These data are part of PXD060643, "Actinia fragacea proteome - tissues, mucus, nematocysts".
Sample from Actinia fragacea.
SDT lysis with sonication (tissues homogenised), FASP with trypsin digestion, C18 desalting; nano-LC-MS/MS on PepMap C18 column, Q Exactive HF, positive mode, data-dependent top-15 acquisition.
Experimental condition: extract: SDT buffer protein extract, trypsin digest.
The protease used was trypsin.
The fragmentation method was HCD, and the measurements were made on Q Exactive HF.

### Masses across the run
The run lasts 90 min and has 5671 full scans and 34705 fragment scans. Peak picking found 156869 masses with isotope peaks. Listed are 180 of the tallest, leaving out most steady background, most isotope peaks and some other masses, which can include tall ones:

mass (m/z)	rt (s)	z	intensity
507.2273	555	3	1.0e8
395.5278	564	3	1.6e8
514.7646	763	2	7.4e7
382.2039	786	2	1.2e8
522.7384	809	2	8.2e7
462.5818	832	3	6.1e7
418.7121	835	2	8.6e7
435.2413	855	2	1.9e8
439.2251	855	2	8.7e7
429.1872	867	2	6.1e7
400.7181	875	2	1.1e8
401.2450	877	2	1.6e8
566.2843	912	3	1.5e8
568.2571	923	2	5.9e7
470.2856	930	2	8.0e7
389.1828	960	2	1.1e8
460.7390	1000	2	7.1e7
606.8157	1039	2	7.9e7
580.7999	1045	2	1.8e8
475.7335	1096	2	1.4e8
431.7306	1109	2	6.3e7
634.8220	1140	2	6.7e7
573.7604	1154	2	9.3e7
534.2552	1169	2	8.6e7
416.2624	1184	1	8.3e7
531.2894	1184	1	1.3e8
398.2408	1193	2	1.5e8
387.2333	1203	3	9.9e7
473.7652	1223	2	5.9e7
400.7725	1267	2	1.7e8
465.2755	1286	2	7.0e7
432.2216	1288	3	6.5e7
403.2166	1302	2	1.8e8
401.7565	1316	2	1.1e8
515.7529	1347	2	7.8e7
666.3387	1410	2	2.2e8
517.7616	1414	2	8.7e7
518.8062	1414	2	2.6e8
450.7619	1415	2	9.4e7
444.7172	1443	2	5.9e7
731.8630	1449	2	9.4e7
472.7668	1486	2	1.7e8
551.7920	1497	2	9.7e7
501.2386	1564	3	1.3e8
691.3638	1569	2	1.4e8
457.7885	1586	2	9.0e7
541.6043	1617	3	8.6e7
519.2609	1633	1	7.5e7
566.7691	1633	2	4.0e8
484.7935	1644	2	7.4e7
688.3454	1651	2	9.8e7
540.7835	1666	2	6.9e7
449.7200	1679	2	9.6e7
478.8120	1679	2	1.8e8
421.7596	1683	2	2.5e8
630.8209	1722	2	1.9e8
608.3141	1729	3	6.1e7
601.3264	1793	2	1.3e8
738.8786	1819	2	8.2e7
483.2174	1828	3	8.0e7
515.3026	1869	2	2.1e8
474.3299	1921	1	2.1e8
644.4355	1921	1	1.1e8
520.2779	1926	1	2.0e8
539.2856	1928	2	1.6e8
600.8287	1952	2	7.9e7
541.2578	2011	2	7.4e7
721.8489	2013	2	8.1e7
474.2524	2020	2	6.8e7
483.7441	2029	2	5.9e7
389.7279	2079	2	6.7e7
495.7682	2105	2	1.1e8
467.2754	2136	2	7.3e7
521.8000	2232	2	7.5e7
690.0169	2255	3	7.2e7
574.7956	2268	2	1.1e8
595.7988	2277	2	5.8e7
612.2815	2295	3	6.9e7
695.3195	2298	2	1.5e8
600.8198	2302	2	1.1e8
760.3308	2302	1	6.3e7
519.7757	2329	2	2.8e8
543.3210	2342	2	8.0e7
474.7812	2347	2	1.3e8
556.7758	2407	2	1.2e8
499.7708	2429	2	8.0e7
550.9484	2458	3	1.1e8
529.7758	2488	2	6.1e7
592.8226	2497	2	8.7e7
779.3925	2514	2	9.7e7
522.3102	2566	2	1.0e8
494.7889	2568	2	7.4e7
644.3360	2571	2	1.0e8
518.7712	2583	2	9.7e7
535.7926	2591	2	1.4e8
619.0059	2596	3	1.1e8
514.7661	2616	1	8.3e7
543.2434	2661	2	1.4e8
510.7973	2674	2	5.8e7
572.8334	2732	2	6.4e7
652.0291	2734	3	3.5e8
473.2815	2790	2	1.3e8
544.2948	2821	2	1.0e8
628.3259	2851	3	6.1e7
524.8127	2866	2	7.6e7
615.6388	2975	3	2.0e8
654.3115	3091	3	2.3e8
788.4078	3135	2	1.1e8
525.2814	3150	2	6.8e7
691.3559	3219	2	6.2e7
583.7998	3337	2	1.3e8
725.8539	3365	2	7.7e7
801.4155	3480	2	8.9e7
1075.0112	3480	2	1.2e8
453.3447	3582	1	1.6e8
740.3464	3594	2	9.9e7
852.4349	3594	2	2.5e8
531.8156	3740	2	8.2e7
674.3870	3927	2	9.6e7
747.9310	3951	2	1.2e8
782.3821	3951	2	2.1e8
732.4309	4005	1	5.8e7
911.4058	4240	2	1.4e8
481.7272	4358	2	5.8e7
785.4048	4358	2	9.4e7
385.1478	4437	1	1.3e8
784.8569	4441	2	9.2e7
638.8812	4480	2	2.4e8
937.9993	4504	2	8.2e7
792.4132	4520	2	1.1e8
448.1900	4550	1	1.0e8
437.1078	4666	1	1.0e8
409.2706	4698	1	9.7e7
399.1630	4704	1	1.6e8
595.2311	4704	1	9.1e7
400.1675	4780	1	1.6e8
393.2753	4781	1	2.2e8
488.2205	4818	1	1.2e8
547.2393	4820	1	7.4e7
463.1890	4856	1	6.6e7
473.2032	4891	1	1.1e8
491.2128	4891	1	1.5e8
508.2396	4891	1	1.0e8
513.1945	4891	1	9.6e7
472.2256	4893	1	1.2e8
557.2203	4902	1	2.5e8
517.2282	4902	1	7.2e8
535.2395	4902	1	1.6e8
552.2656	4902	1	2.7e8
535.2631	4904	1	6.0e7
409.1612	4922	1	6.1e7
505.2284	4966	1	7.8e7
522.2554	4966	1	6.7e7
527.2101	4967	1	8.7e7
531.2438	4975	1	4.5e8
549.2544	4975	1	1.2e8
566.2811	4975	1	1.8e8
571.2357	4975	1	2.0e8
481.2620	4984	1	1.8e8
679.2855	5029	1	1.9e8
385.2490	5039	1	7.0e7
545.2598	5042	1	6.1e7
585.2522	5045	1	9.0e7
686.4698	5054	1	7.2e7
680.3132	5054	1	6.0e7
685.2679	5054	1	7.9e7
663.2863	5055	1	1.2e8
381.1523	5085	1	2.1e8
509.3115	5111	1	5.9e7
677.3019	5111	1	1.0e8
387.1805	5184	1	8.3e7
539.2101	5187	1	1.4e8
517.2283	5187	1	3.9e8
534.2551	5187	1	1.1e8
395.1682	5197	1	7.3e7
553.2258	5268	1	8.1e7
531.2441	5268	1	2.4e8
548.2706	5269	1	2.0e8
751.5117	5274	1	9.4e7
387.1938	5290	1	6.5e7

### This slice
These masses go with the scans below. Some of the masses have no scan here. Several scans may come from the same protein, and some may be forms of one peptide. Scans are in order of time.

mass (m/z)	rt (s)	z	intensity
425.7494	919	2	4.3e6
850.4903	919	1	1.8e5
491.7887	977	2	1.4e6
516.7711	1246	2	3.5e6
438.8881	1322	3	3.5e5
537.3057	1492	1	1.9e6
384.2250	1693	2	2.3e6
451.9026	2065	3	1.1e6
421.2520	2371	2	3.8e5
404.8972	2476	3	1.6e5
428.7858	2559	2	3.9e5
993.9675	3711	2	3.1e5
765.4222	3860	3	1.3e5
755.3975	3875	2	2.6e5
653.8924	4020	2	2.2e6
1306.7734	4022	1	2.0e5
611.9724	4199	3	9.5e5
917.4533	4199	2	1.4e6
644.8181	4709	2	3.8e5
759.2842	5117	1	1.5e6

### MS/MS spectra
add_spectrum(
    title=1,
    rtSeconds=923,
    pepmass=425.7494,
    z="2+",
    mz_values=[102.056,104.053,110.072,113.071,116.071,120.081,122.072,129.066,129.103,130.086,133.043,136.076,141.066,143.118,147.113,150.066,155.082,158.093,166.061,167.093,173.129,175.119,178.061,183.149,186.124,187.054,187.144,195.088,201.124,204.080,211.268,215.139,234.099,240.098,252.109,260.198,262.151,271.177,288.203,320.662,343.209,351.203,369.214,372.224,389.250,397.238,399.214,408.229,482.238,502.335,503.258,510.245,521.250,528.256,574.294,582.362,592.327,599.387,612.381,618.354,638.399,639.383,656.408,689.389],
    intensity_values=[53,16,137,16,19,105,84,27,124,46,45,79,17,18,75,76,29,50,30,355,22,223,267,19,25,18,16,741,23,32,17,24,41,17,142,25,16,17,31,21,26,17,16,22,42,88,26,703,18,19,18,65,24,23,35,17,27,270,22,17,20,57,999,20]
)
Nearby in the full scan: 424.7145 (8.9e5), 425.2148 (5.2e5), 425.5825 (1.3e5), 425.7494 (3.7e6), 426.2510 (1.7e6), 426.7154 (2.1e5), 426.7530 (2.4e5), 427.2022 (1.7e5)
Proposed sequence: GHGPLTLR
Est. probability: 0.99
Not ruled out: none found
Peak assignments: y1 175.119, y2 288.203, y3 389.250, y4 502.335, y5 599.387, y6 656.408, y7²⁺ 397.238, b2 195.088, b3 252.109, y1-NH3 158.093, y2-NH3 271.177, y3-NH3 372.224, y5-NH3 582.362, y6-H2O 638.399, y6-NH3 639.383, b3-H2O 234.099, a2 167.093, internal-GP 155.082, internal-LT-CO 187.144, internal-LT 215.139, internal-GPLT 369.214, imm(H) 110.072

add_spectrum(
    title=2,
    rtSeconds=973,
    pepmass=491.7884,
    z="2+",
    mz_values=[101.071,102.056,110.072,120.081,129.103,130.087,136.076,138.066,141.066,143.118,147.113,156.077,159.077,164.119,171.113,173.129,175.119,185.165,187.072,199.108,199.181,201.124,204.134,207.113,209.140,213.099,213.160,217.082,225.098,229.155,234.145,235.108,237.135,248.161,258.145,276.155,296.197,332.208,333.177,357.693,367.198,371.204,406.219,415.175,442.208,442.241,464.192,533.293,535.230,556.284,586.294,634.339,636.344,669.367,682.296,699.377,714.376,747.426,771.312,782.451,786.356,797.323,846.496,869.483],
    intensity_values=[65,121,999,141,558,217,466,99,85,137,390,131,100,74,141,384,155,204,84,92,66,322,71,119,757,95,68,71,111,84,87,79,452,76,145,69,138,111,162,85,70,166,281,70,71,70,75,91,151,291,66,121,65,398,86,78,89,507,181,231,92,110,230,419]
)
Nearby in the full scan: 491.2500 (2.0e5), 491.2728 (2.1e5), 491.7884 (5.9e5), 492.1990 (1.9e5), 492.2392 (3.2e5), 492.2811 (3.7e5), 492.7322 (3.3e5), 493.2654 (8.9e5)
Proposed sequence: ISIINAHSK
Est. probability: 0.99
Not ruled out: none found
Peak assignments: y1 147.113, y2 234.145, y3 371.204, y4 442.241, y5 556.284, y6 669.367, y7 782.451, y8 869.483, b2 201.124, y1-H2O 129.103, y1-NH3 130.087, b3-H2O 296.197, a2 173.129, imm(H) 110.072

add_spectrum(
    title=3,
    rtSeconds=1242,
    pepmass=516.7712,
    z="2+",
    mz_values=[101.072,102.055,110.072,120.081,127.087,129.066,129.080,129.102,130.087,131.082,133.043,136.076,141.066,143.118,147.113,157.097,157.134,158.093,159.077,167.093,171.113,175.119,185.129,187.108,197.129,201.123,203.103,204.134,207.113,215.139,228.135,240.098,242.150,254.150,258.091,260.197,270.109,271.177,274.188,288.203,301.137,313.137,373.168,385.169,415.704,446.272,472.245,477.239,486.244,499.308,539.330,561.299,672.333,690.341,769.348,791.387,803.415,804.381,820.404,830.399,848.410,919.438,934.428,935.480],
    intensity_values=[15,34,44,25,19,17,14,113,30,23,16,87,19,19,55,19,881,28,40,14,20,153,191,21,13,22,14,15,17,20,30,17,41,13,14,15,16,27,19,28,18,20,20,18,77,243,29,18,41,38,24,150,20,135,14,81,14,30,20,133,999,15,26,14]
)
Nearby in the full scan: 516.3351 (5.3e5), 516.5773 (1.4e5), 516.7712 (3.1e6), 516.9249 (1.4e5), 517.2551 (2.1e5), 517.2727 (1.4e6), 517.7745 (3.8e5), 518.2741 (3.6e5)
Proposed sequence: AIGTEDGTLR
Est. probability: 0.99
Not ruled out: none found
Peak assignments: y1 175.119, y2 288.203, y4 446.272, y5 561.299, y6 690.341, y7 791.387, y8 848.410, b2 185.129, b3 242.150, b5 472.245, y1-NH3 158.093, y2-NH3 271.177, y6-H2O 672.333, y8-H2O 830.399, y8-H2O²⁺ 415.704, a2 157.134, internal-GT-CO 131.082, internal-GT-H2O 141.066, internal-IG-CO 143.118, internal-GT 159.077, internal-IG 171.113, internal-TL-H2O 197.129, internal-TL 215.139, imm(E) 102.055

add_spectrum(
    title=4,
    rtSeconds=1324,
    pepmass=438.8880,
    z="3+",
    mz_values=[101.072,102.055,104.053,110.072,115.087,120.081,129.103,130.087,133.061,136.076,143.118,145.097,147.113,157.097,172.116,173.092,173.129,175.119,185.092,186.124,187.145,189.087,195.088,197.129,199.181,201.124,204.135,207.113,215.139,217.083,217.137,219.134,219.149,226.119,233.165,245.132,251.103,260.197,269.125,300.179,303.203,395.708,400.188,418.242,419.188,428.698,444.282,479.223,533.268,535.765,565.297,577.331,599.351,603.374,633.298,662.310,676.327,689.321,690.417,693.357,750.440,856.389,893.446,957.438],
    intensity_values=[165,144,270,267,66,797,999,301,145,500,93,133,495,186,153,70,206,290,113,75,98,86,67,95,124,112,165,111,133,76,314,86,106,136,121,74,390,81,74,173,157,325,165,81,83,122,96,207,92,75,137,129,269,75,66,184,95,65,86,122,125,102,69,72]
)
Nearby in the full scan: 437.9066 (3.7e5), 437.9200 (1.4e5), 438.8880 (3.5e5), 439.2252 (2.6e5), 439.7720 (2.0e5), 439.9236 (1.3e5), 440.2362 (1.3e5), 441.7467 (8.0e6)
Proposed sequence: MLITGHEDGSVR
Est. probability: 0.99
Not ruled out: none found
Peak assignments: y1 175.119, y4 418.242, y5 533.268, y6 662.310, y7²⁺ 400.188, y8 856.389, y8²⁺ 428.698, y9 957.438, y9²⁺ 479.223, y10²⁺ 535.765, b2 245.132, a2 217.137, imm(E) 102.055, imm(M) 104.053, imm(H) 110.072

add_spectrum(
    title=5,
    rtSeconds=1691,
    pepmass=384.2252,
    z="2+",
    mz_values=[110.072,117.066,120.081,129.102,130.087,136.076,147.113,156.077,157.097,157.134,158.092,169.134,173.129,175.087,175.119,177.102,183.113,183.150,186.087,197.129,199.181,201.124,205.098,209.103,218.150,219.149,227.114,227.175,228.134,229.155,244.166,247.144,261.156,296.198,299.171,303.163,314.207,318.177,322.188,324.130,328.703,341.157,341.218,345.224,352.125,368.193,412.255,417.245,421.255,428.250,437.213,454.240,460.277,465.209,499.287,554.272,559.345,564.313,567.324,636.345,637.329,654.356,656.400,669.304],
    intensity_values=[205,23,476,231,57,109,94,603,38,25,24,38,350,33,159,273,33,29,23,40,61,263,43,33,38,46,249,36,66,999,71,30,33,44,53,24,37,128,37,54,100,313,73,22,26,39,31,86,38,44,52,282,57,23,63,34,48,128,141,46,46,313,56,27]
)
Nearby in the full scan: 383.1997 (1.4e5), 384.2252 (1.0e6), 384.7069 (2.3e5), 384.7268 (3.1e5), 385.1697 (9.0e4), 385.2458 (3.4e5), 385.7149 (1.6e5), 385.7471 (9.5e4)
Relative to scan 2, this peptide measures about 215.13 Da lighter. Recurring here: scan 2's b2. Moved by the same mass: that scan's y3 to 156.077 (y1 here), y4 to 227.114 (y2 here), y5 to 341.157 (y3 here), y6 to 454.240 (y4 here), y7 to 567.324 (y5 here).
Proposed sequence: ISIINAH
Est. probability: 0.99
Not ruled out: none found
Peak assignments: y1 156.077, y2 227.114, y3 341.157, y4 454.240, y5 567.324, y6 654.356, b2 201.124, b3 314.207, y2-H2O 209.103, y3-NH3 324.130, y4-NH3 437.213, y6-H2O 636.345, y6-NH3 637.329, b2-H2O 183.113, b3-H2O 296.198, a2 173.129, internal-NA-CO 158.092, internal-NA 186.087, internal-II-CO 199.181, internal-II 227.175, internal-IN 228.134, internal-INA 299.171, internal-IIN 341.218, internal-IINA 412.255, internal-SIIN 428.250, imm(H) 110.072

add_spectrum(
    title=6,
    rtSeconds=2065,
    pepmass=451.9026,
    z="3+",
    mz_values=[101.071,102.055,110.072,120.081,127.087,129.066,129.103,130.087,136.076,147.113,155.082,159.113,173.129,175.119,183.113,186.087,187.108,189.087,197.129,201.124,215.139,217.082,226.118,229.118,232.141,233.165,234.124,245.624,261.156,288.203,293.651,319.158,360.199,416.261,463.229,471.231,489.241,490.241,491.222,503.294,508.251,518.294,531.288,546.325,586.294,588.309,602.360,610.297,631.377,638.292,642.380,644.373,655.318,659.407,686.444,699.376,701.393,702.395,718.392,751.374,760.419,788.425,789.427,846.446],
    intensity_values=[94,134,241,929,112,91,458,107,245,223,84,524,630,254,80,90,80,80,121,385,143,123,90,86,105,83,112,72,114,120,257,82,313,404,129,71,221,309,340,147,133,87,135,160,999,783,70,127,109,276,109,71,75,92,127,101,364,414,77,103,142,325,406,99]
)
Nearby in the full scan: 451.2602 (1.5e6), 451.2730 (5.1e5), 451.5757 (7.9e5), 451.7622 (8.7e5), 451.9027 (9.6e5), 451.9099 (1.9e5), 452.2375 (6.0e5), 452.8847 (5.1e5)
Proposed sequence: QELHFLPEQGR
Est. probability: 0.99
Not ruled out: none found
Peak assignments: y1 175.119, y2 232.141, y3 360.199, y4 489.241, y5 586.294, y5²⁺ 293.651, y6 699.376, y7 846.446, b4 508.251, b5 655.318, y4-H2O 471.231, b4-H2O 490.241, b4-NH3 491.222, b4-H2O²⁺ 245.624, b5-NH3 638.292, b5-H2O²⁺ 319.158, b6-NH3 751.374, a1 101.071, imm(E) 102.055, imm(H) 110.072, imm(F) 120.081

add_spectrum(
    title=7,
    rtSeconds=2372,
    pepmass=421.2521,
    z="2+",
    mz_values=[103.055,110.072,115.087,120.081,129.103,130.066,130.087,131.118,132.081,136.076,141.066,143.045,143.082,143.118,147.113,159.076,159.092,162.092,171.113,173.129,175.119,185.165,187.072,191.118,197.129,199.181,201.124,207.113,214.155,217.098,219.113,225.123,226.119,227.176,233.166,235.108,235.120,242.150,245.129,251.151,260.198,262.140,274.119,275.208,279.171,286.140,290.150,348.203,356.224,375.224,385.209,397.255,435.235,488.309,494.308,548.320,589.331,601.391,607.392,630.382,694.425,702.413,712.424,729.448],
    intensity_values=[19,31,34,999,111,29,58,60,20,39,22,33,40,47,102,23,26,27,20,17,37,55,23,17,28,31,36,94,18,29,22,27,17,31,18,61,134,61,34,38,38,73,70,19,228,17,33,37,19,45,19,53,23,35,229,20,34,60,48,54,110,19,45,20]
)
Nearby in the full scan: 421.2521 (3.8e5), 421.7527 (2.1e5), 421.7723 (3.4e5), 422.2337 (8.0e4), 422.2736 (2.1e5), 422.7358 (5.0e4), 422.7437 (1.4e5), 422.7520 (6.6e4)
Proposed sequence: FSLPHLK
Est. probability: 0.99
Not ruled out: none found
Peak assignments: y1 147.113, y2 260.198, y3 397.255, y4 494.308, y5 607.392, y6 694.425, b2 235.108, y1-H2O 129.103, y1-NH3 130.087, b2-H2O 217.098, a2 207.113, internal-SL-CO 173.129, internal-SL 201.124, internal-PH 235.120, internal-HL 251.151, internal-LPH 348.203, internal-SLPH 435.235, imm(H) 110.072, imm(F) 120.081

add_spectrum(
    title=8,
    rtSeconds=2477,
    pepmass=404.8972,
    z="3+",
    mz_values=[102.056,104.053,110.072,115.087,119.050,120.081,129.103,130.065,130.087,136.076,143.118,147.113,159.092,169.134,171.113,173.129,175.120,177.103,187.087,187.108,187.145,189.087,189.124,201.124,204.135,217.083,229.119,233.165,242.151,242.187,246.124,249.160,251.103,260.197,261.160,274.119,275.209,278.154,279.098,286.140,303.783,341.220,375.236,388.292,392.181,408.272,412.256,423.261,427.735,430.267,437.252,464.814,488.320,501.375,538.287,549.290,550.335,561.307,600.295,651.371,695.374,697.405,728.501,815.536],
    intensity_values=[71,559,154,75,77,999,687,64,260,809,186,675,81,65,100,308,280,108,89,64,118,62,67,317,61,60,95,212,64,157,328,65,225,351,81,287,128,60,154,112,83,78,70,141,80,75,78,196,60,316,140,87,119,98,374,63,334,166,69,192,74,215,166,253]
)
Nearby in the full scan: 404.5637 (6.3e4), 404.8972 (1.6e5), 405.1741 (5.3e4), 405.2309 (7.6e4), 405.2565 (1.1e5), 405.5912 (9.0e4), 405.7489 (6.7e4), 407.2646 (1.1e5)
Proposed sequence: KTSLMIDYLK picked at isotope +1
Est. probability: 0.99
Not ruled out: none found
Peak assignments: y1 147.113, y2 260.197, y3 423.261, y4 538.287, y5 651.371, b4 430.267, b5 561.307, y1-H2O 129.103, y1-NH3 130.087, y2-H2O 242.187, b4-H2O 412.256, internal-IDY 392.181, imm(M) 104.053, imm(Y) 136.076

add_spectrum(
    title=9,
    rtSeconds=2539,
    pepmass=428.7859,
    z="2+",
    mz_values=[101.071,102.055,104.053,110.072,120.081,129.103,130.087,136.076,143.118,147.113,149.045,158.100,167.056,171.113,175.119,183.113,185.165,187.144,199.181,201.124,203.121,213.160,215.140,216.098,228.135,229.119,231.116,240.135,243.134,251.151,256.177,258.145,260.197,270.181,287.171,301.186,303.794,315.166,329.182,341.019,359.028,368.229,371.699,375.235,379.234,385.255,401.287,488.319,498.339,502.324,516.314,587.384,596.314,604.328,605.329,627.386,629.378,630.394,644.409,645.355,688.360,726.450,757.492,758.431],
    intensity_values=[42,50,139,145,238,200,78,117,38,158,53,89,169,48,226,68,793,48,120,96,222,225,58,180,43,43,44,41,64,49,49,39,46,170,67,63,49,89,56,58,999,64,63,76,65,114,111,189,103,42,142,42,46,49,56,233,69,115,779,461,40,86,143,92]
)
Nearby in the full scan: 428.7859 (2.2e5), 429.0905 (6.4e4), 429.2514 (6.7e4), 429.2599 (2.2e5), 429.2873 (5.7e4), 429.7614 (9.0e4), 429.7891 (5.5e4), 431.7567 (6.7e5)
Proposed sequence: VIGVLISR
Est. probability: 0.95
Not ruled out: none found
Peak assignments: y1 175.119, y3 375.235, y4 488.319, y5 587.384, y6 644.409, y7 757.492, b2 213.160, b3 270.181, y6-NH3 627.386, a2 185.165

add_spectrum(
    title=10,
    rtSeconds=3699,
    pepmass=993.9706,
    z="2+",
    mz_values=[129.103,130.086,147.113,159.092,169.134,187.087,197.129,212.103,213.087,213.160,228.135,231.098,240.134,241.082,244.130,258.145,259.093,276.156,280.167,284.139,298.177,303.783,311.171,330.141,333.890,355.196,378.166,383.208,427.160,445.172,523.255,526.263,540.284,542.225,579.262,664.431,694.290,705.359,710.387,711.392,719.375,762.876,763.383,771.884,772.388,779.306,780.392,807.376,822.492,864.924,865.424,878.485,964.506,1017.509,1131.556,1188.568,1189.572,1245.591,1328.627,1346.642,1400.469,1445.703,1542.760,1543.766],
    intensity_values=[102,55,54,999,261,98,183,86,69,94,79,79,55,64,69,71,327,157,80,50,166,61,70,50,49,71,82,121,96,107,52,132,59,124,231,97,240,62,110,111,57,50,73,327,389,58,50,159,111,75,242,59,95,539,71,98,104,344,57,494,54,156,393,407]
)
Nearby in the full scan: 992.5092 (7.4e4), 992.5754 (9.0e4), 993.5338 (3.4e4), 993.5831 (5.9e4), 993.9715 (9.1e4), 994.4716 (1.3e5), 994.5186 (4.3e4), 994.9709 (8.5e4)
Proposed sequence: EEWPVTGGNPLLDSTDEK
Est. probability: 0.99
Not ruled out: none found
Peak assignments: y1 147.113, y2 276.156, y5 579.262, y6 694.290, y7 807.376, y9 1017.509, y10 1131.556, y11 1188.568, y12 1245.591, y13 1346.642, y14 1445.703, y15 1542.760, y15²⁺ 771.884, y16²⁺ 864.924, b2 259.093, b3 445.172, b4 542.225, y1-H2O 129.103, y1-NH3 130.086, y2-H2O 258.145, y13-H2O 1328.627, y15-H2O²⁺ 762.876, b2-H2O 241.082, b3-H2O 427.160, a2 231.098, internal-PV-CO 169.134, internal-PV 197.129, internal-NP 212.103, internal-PVT-H2O 280.167, internal-WP 284.139, internal-PVT 298.177, internal-TGGN 330.141, internal-PVTG 355.196, internal-WPV 383.208, internal-PVTGGN 526.263, imm(W) 159.092, y15-H2O²⁺ 13C 763.383, y15²⁺ 13C 772.388, y11 13C 1189.572, y15 13C 1543.766

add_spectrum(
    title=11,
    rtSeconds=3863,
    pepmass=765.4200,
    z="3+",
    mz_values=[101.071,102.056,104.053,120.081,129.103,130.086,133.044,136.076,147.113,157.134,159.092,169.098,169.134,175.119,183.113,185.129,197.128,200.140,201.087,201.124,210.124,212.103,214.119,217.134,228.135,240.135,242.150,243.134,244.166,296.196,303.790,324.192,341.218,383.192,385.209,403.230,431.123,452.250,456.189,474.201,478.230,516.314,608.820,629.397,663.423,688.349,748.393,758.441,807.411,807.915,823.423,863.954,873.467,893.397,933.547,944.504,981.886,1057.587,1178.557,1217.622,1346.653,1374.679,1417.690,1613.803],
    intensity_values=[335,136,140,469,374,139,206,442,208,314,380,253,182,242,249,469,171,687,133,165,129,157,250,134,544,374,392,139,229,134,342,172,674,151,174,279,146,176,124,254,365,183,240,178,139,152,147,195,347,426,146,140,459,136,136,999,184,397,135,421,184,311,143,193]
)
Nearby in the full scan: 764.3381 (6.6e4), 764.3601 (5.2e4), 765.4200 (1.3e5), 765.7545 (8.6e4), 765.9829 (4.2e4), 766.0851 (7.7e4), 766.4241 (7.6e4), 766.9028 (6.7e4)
Proposed sequence: QVLQVIPAAPVTALAHHSAWNA
Est. probability: 0.90
Not ruled out: none found
Peak assignments: y8 893.397, y11 1178.557, y13 1374.679, y16 1613.803, y16²⁺ 807.411, y17²⁺ 863.954, b2 228.135, b3 341.218, b2-H2O 210.124, b3-NH3 324.192, b4-NH3 452.250, b6-H2O 663.423, a1 101.071, a2 200.140, internal-PAA 240.135, imm(W) 159.092, y16²⁺ 13C 807.915

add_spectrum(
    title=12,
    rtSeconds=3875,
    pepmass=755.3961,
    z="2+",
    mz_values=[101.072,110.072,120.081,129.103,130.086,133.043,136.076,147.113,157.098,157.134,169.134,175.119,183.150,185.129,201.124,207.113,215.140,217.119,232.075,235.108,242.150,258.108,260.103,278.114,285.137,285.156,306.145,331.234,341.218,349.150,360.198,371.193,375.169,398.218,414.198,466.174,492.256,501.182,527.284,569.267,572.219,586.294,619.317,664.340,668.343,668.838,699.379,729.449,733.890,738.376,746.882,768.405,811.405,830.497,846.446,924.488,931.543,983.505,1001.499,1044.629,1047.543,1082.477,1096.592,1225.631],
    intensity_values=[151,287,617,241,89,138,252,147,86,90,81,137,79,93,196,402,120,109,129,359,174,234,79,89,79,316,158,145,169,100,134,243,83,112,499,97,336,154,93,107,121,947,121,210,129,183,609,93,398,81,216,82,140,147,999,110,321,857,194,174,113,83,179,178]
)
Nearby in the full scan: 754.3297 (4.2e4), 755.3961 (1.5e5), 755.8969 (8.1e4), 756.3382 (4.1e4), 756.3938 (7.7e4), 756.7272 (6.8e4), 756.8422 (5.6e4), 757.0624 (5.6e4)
Relative to scan 6, the neutral mass is about 156.09 Da heavier. The peaks in common include that scan's y1, y3, y5, y6 and y7. Moved by the same mass: that scan's b4 to 664.340 (b5 here), b5 to 811.405 (b6 here).
Proposed sequence: [+43.0058]-IQELHFLPEQGR
Est. probability: 0.90
Not ruled out: none found
Peak assignments: y1 175.119, y3 360.198, y5 586.294, y6 699.379, y7 846.446, y8 983.505, y8²⁺ 492.256, y9 1096.592, y10 1225.631, b1 157.098, b2 285.156, b3 414.198, b4 527.284, b5 664.340, b6 811.405, b7 924.488, b11²⁺ 668.343, y5-NH3 569.267, y11-NH3²⁺ 668.838, a1 129.103, precursor-NH3²⁺ 746.882, internal-QE 258.108, internal-HF 285.137, internal-QEL 371.193, internal-LHF 398.218, imm(Q) 101.072, imm(H) 110.072, imm(F) 120.081

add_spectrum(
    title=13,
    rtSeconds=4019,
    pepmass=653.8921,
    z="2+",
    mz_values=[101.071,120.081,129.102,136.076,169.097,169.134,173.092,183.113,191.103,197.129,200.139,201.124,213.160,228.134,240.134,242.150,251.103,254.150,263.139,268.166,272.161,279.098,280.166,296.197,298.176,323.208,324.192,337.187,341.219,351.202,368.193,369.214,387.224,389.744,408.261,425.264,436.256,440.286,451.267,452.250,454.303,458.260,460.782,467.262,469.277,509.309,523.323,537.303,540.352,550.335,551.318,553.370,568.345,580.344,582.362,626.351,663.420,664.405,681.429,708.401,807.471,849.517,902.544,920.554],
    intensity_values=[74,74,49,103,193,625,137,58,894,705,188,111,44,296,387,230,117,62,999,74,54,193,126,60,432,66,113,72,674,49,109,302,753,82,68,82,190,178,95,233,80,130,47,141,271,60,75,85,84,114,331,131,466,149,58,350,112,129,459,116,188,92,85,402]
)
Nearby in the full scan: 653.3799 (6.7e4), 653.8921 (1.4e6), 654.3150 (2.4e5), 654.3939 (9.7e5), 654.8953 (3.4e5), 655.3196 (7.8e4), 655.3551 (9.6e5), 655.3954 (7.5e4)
Proposed sequence: QVLQVIPAAPVTA
Est. probability: 0.99
Not ruled out: none found
Peak assignments: y2 191.103, y4 387.224, y5 458.260, y7 626.351, b2 228.134, b3 341.219, b4 469.277, b5 568.345, b6 681.429, b8 849.517, b9 920.554, y2-H2O 173.092, y3-H2O 272.161, y4-H2O 369.214, b3-H2O 323.208, b3-NH3 324.192, b4-H2O 451.267, b4-NH3 452.250, b5-H2O 550.335, b5-NH3 551.318, b6-H2O 663.420, b6-NH3 664.405, b9-H2O 902.544, a1 101.071, a2 200.139, a5 540.352, internal-PA 169.097, internal-PV-CO 169.134, internal-VT-H2O 183.113, internal-PV 197.129, internal-VT 201.124, internal-VL 213.160, internal-PAA 240.134, internal-LQ 242.150, internal-APV 268.166, internal-PVT-H2O 280.166, internal-PVT 298.176, internal-PAAP 337.187, internal-PAAPV 436.256, internal-VLQV 440.286, internal-LQVI 454.303, internal-PAAPVT 537.303

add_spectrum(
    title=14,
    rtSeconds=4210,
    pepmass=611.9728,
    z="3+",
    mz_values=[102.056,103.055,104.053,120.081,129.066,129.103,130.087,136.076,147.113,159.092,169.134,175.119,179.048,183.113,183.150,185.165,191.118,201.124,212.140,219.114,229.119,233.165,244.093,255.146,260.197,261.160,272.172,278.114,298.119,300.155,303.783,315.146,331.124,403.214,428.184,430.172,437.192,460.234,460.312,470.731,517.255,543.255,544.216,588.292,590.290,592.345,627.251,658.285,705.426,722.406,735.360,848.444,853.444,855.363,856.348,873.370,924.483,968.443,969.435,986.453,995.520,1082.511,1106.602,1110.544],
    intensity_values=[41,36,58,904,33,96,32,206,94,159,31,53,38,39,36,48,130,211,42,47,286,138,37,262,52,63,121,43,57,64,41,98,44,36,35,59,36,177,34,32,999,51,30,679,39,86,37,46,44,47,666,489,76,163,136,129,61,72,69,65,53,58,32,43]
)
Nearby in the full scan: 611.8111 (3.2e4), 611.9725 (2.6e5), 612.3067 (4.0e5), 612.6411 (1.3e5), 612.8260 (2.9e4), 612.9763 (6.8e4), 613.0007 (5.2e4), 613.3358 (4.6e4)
Proposed sequence: VEWQDNTILFAGGMPR
Est. probability: 0.99
Not ruled out: none found
Peak assignments: y1 175.119, y2 272.172, y3 403.214, y4 460.234, y5 517.255, y6 588.292, y7 735.360, y8 848.444, b2 229.119, b4 543.255, b5 658.285, b7 873.370, b8 986.453, y2-NH3 255.146, b7-H2O 855.363, b7-NH3 856.348, b8-H2O 968.443, b8-NH3 969.435, b9-NH3 1082.511, a2 201.124, internal-AG 129.066, internal-FA-CO 191.118, internal-FA 219.114, internal-LF-CO 233.165, internal-QD 244.093, internal-LF 261.160, internal-WQ 315.146, internal-DNT 331.124, internal-WQD 430.172, internal-WQDN 544.216, imm(E) 102.056, imm(M) 104.053, imm(F) 120.081, imm(W) 159.092

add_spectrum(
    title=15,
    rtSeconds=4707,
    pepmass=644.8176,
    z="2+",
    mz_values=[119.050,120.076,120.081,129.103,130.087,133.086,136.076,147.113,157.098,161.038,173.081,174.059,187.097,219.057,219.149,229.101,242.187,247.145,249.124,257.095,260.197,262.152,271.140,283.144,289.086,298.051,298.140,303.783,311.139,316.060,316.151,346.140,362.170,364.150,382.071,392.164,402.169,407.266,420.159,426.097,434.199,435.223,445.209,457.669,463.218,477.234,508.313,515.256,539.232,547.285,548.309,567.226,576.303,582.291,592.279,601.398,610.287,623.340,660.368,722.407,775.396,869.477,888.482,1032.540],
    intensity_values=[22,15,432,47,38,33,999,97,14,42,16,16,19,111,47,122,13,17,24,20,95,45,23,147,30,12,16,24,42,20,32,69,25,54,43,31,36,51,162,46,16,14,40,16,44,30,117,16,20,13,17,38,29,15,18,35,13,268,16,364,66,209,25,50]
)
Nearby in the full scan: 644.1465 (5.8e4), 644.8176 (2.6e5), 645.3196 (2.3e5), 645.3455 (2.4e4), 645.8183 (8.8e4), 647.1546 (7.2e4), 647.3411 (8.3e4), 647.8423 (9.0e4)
Proposed sequence: C[+39.9949]IYFVDTFLK
Est. probability: 0.75
Not ruled out: none found
Peak assignments: y1 147.113, y2 260.197, y3 407.266, y4 508.313, y5 623.340, y6 722.407, y7 869.477, y8 1032.540, b2 257.095, b3 420.159, b4 567.226, y1-H2O 129.103, y1-NH3 130.087, y2-H2O 242.187, a2 229.101, a3 392.164, a4 539.232, internal-FV-CO 219.149, internal-FV 247.145, internal-TF 249.124, internal-YF-CO 283.144, internal-VDT-H2O 298.140, internal-YF 311.139, internal-VDT 316.151, internal-DTF-H2O 346.140, internal-FVD 362.170, internal-DTF 364.150, internal-FVDT 463.218, internal-DTFL 477.234, imm(F) 120.081, imm(Y) 136.076

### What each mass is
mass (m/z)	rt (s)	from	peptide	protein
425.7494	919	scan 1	GHGPLTLR	Lethal(2) giant larvae protein homolog 1-like isoform X1 (A0A6P8I5D4)
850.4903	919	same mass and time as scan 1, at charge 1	GHGPLTLR	Lethal(2) giant larvae protein homolog 1-like isoform X1 (A0A6P8I5D4)
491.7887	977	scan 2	ISIINAHSK	Lethal(2) giant larvae protein homolog 1-like isoform X1 (A0A6P8I5D4)
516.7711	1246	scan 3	AIGTEDGTLR	Lethal(2) giant larvae protein homolog 1-like isoform X1 (A0A6P8I5D4)
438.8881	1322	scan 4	MLITGHEDGSVR	Lethal(2) giant larvae protein homolog 1-like isoform X1 (A0A6P8I5D4)
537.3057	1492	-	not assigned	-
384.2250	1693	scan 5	ISIINAH	Lethal(2) giant larvae protein homolog 1-like isoform X1 (A0A6P8I5D4)
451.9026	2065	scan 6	QELHFLPEQGR	Lethal(2) giant larvae protein homolog 1-like isoform X1 (A0A6P8I5D4)
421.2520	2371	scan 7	FSLPHLK	Lethal(2) giant larvae protein homolog 1-like isoform X1 (A0A6P8I5D4)
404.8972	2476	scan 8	KTSLMIDYLK picked at isotope +1	Serine/threonine-protein phosphatase 6 regulatory subunit 3-like (A0A6P8IGW5)
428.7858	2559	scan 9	VIGVLISR	Serine/threonine-protein phosphatase 6 regulatory subunit 3-like (A0A6P8IGW5)
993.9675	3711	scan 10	EEWPVTGGNPLLDSTDEK	Lethal(2) giant larvae protein homolog 1-like isoform X1 (A0A6P8I5D4)
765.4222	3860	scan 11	QVLQVIPAAPVTALAHHSAWNA	Lethal(2) giant larvae protein homolog 1-like isoform X1 (A0A6P8I5D4)
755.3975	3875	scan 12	[+43.0058]-IQELHFLPEQGR	Lethal(2) giant larvae protein homolog 1-like isoform X1 (A0A6P8I5D4)
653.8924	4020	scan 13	QVLQVIPAAPVTA	Lethal(2) giant larvae protein homolog 1-like isoform X1 (A0A6P8I5D4)
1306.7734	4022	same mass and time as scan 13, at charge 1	QVLQVIPAAPVTA	Lethal(2) giant larvae protein homolog 1-like isoform X1 (A0A6P8I5D4)
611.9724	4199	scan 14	VEWQDNTILFAGGMPR	Lethal(2) giant larvae protein homolog 1-like isoform X1 (A0A6P8I5D4)
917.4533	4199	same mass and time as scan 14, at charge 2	VEWQDNTILFAGGMPR	Lethal(2) giant larvae protein homolog 1-like isoform X1 (A0A6P8I5D4)
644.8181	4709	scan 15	C[+39.9949]IYFVDTFLK (uncertain)	Lethal(2) giant larvae protein homolog 1-like isoform X1 (A0A6P8I5D4), if the peptide is right
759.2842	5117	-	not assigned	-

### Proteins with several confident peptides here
- Scans 1, 2, 3, 4, 5, 6, 7, 10, 11, 12, 13 and 14: 12 peptides of Lethal(2) giant larvae protein homolog 1-like isoform X1 (LOC116296285, A0A6P8I5D4, Actinia tenebrosa). These scans cover residues 53-62, 81-92, 283-298, 411-428, 430-441, 554-561, 575-596, 807-813 and 831-839 of its 1192 residues. Scan 15 may belong here too.
- Scans 8 and 9: 2 peptides of Serine/threonine-protein phosphatase 6 regulatory subunit 3-like (LOC116301048, A0A6P8IGW5, Actinia tenebrosa). These scans cover residues 127-144 of its 994 residues.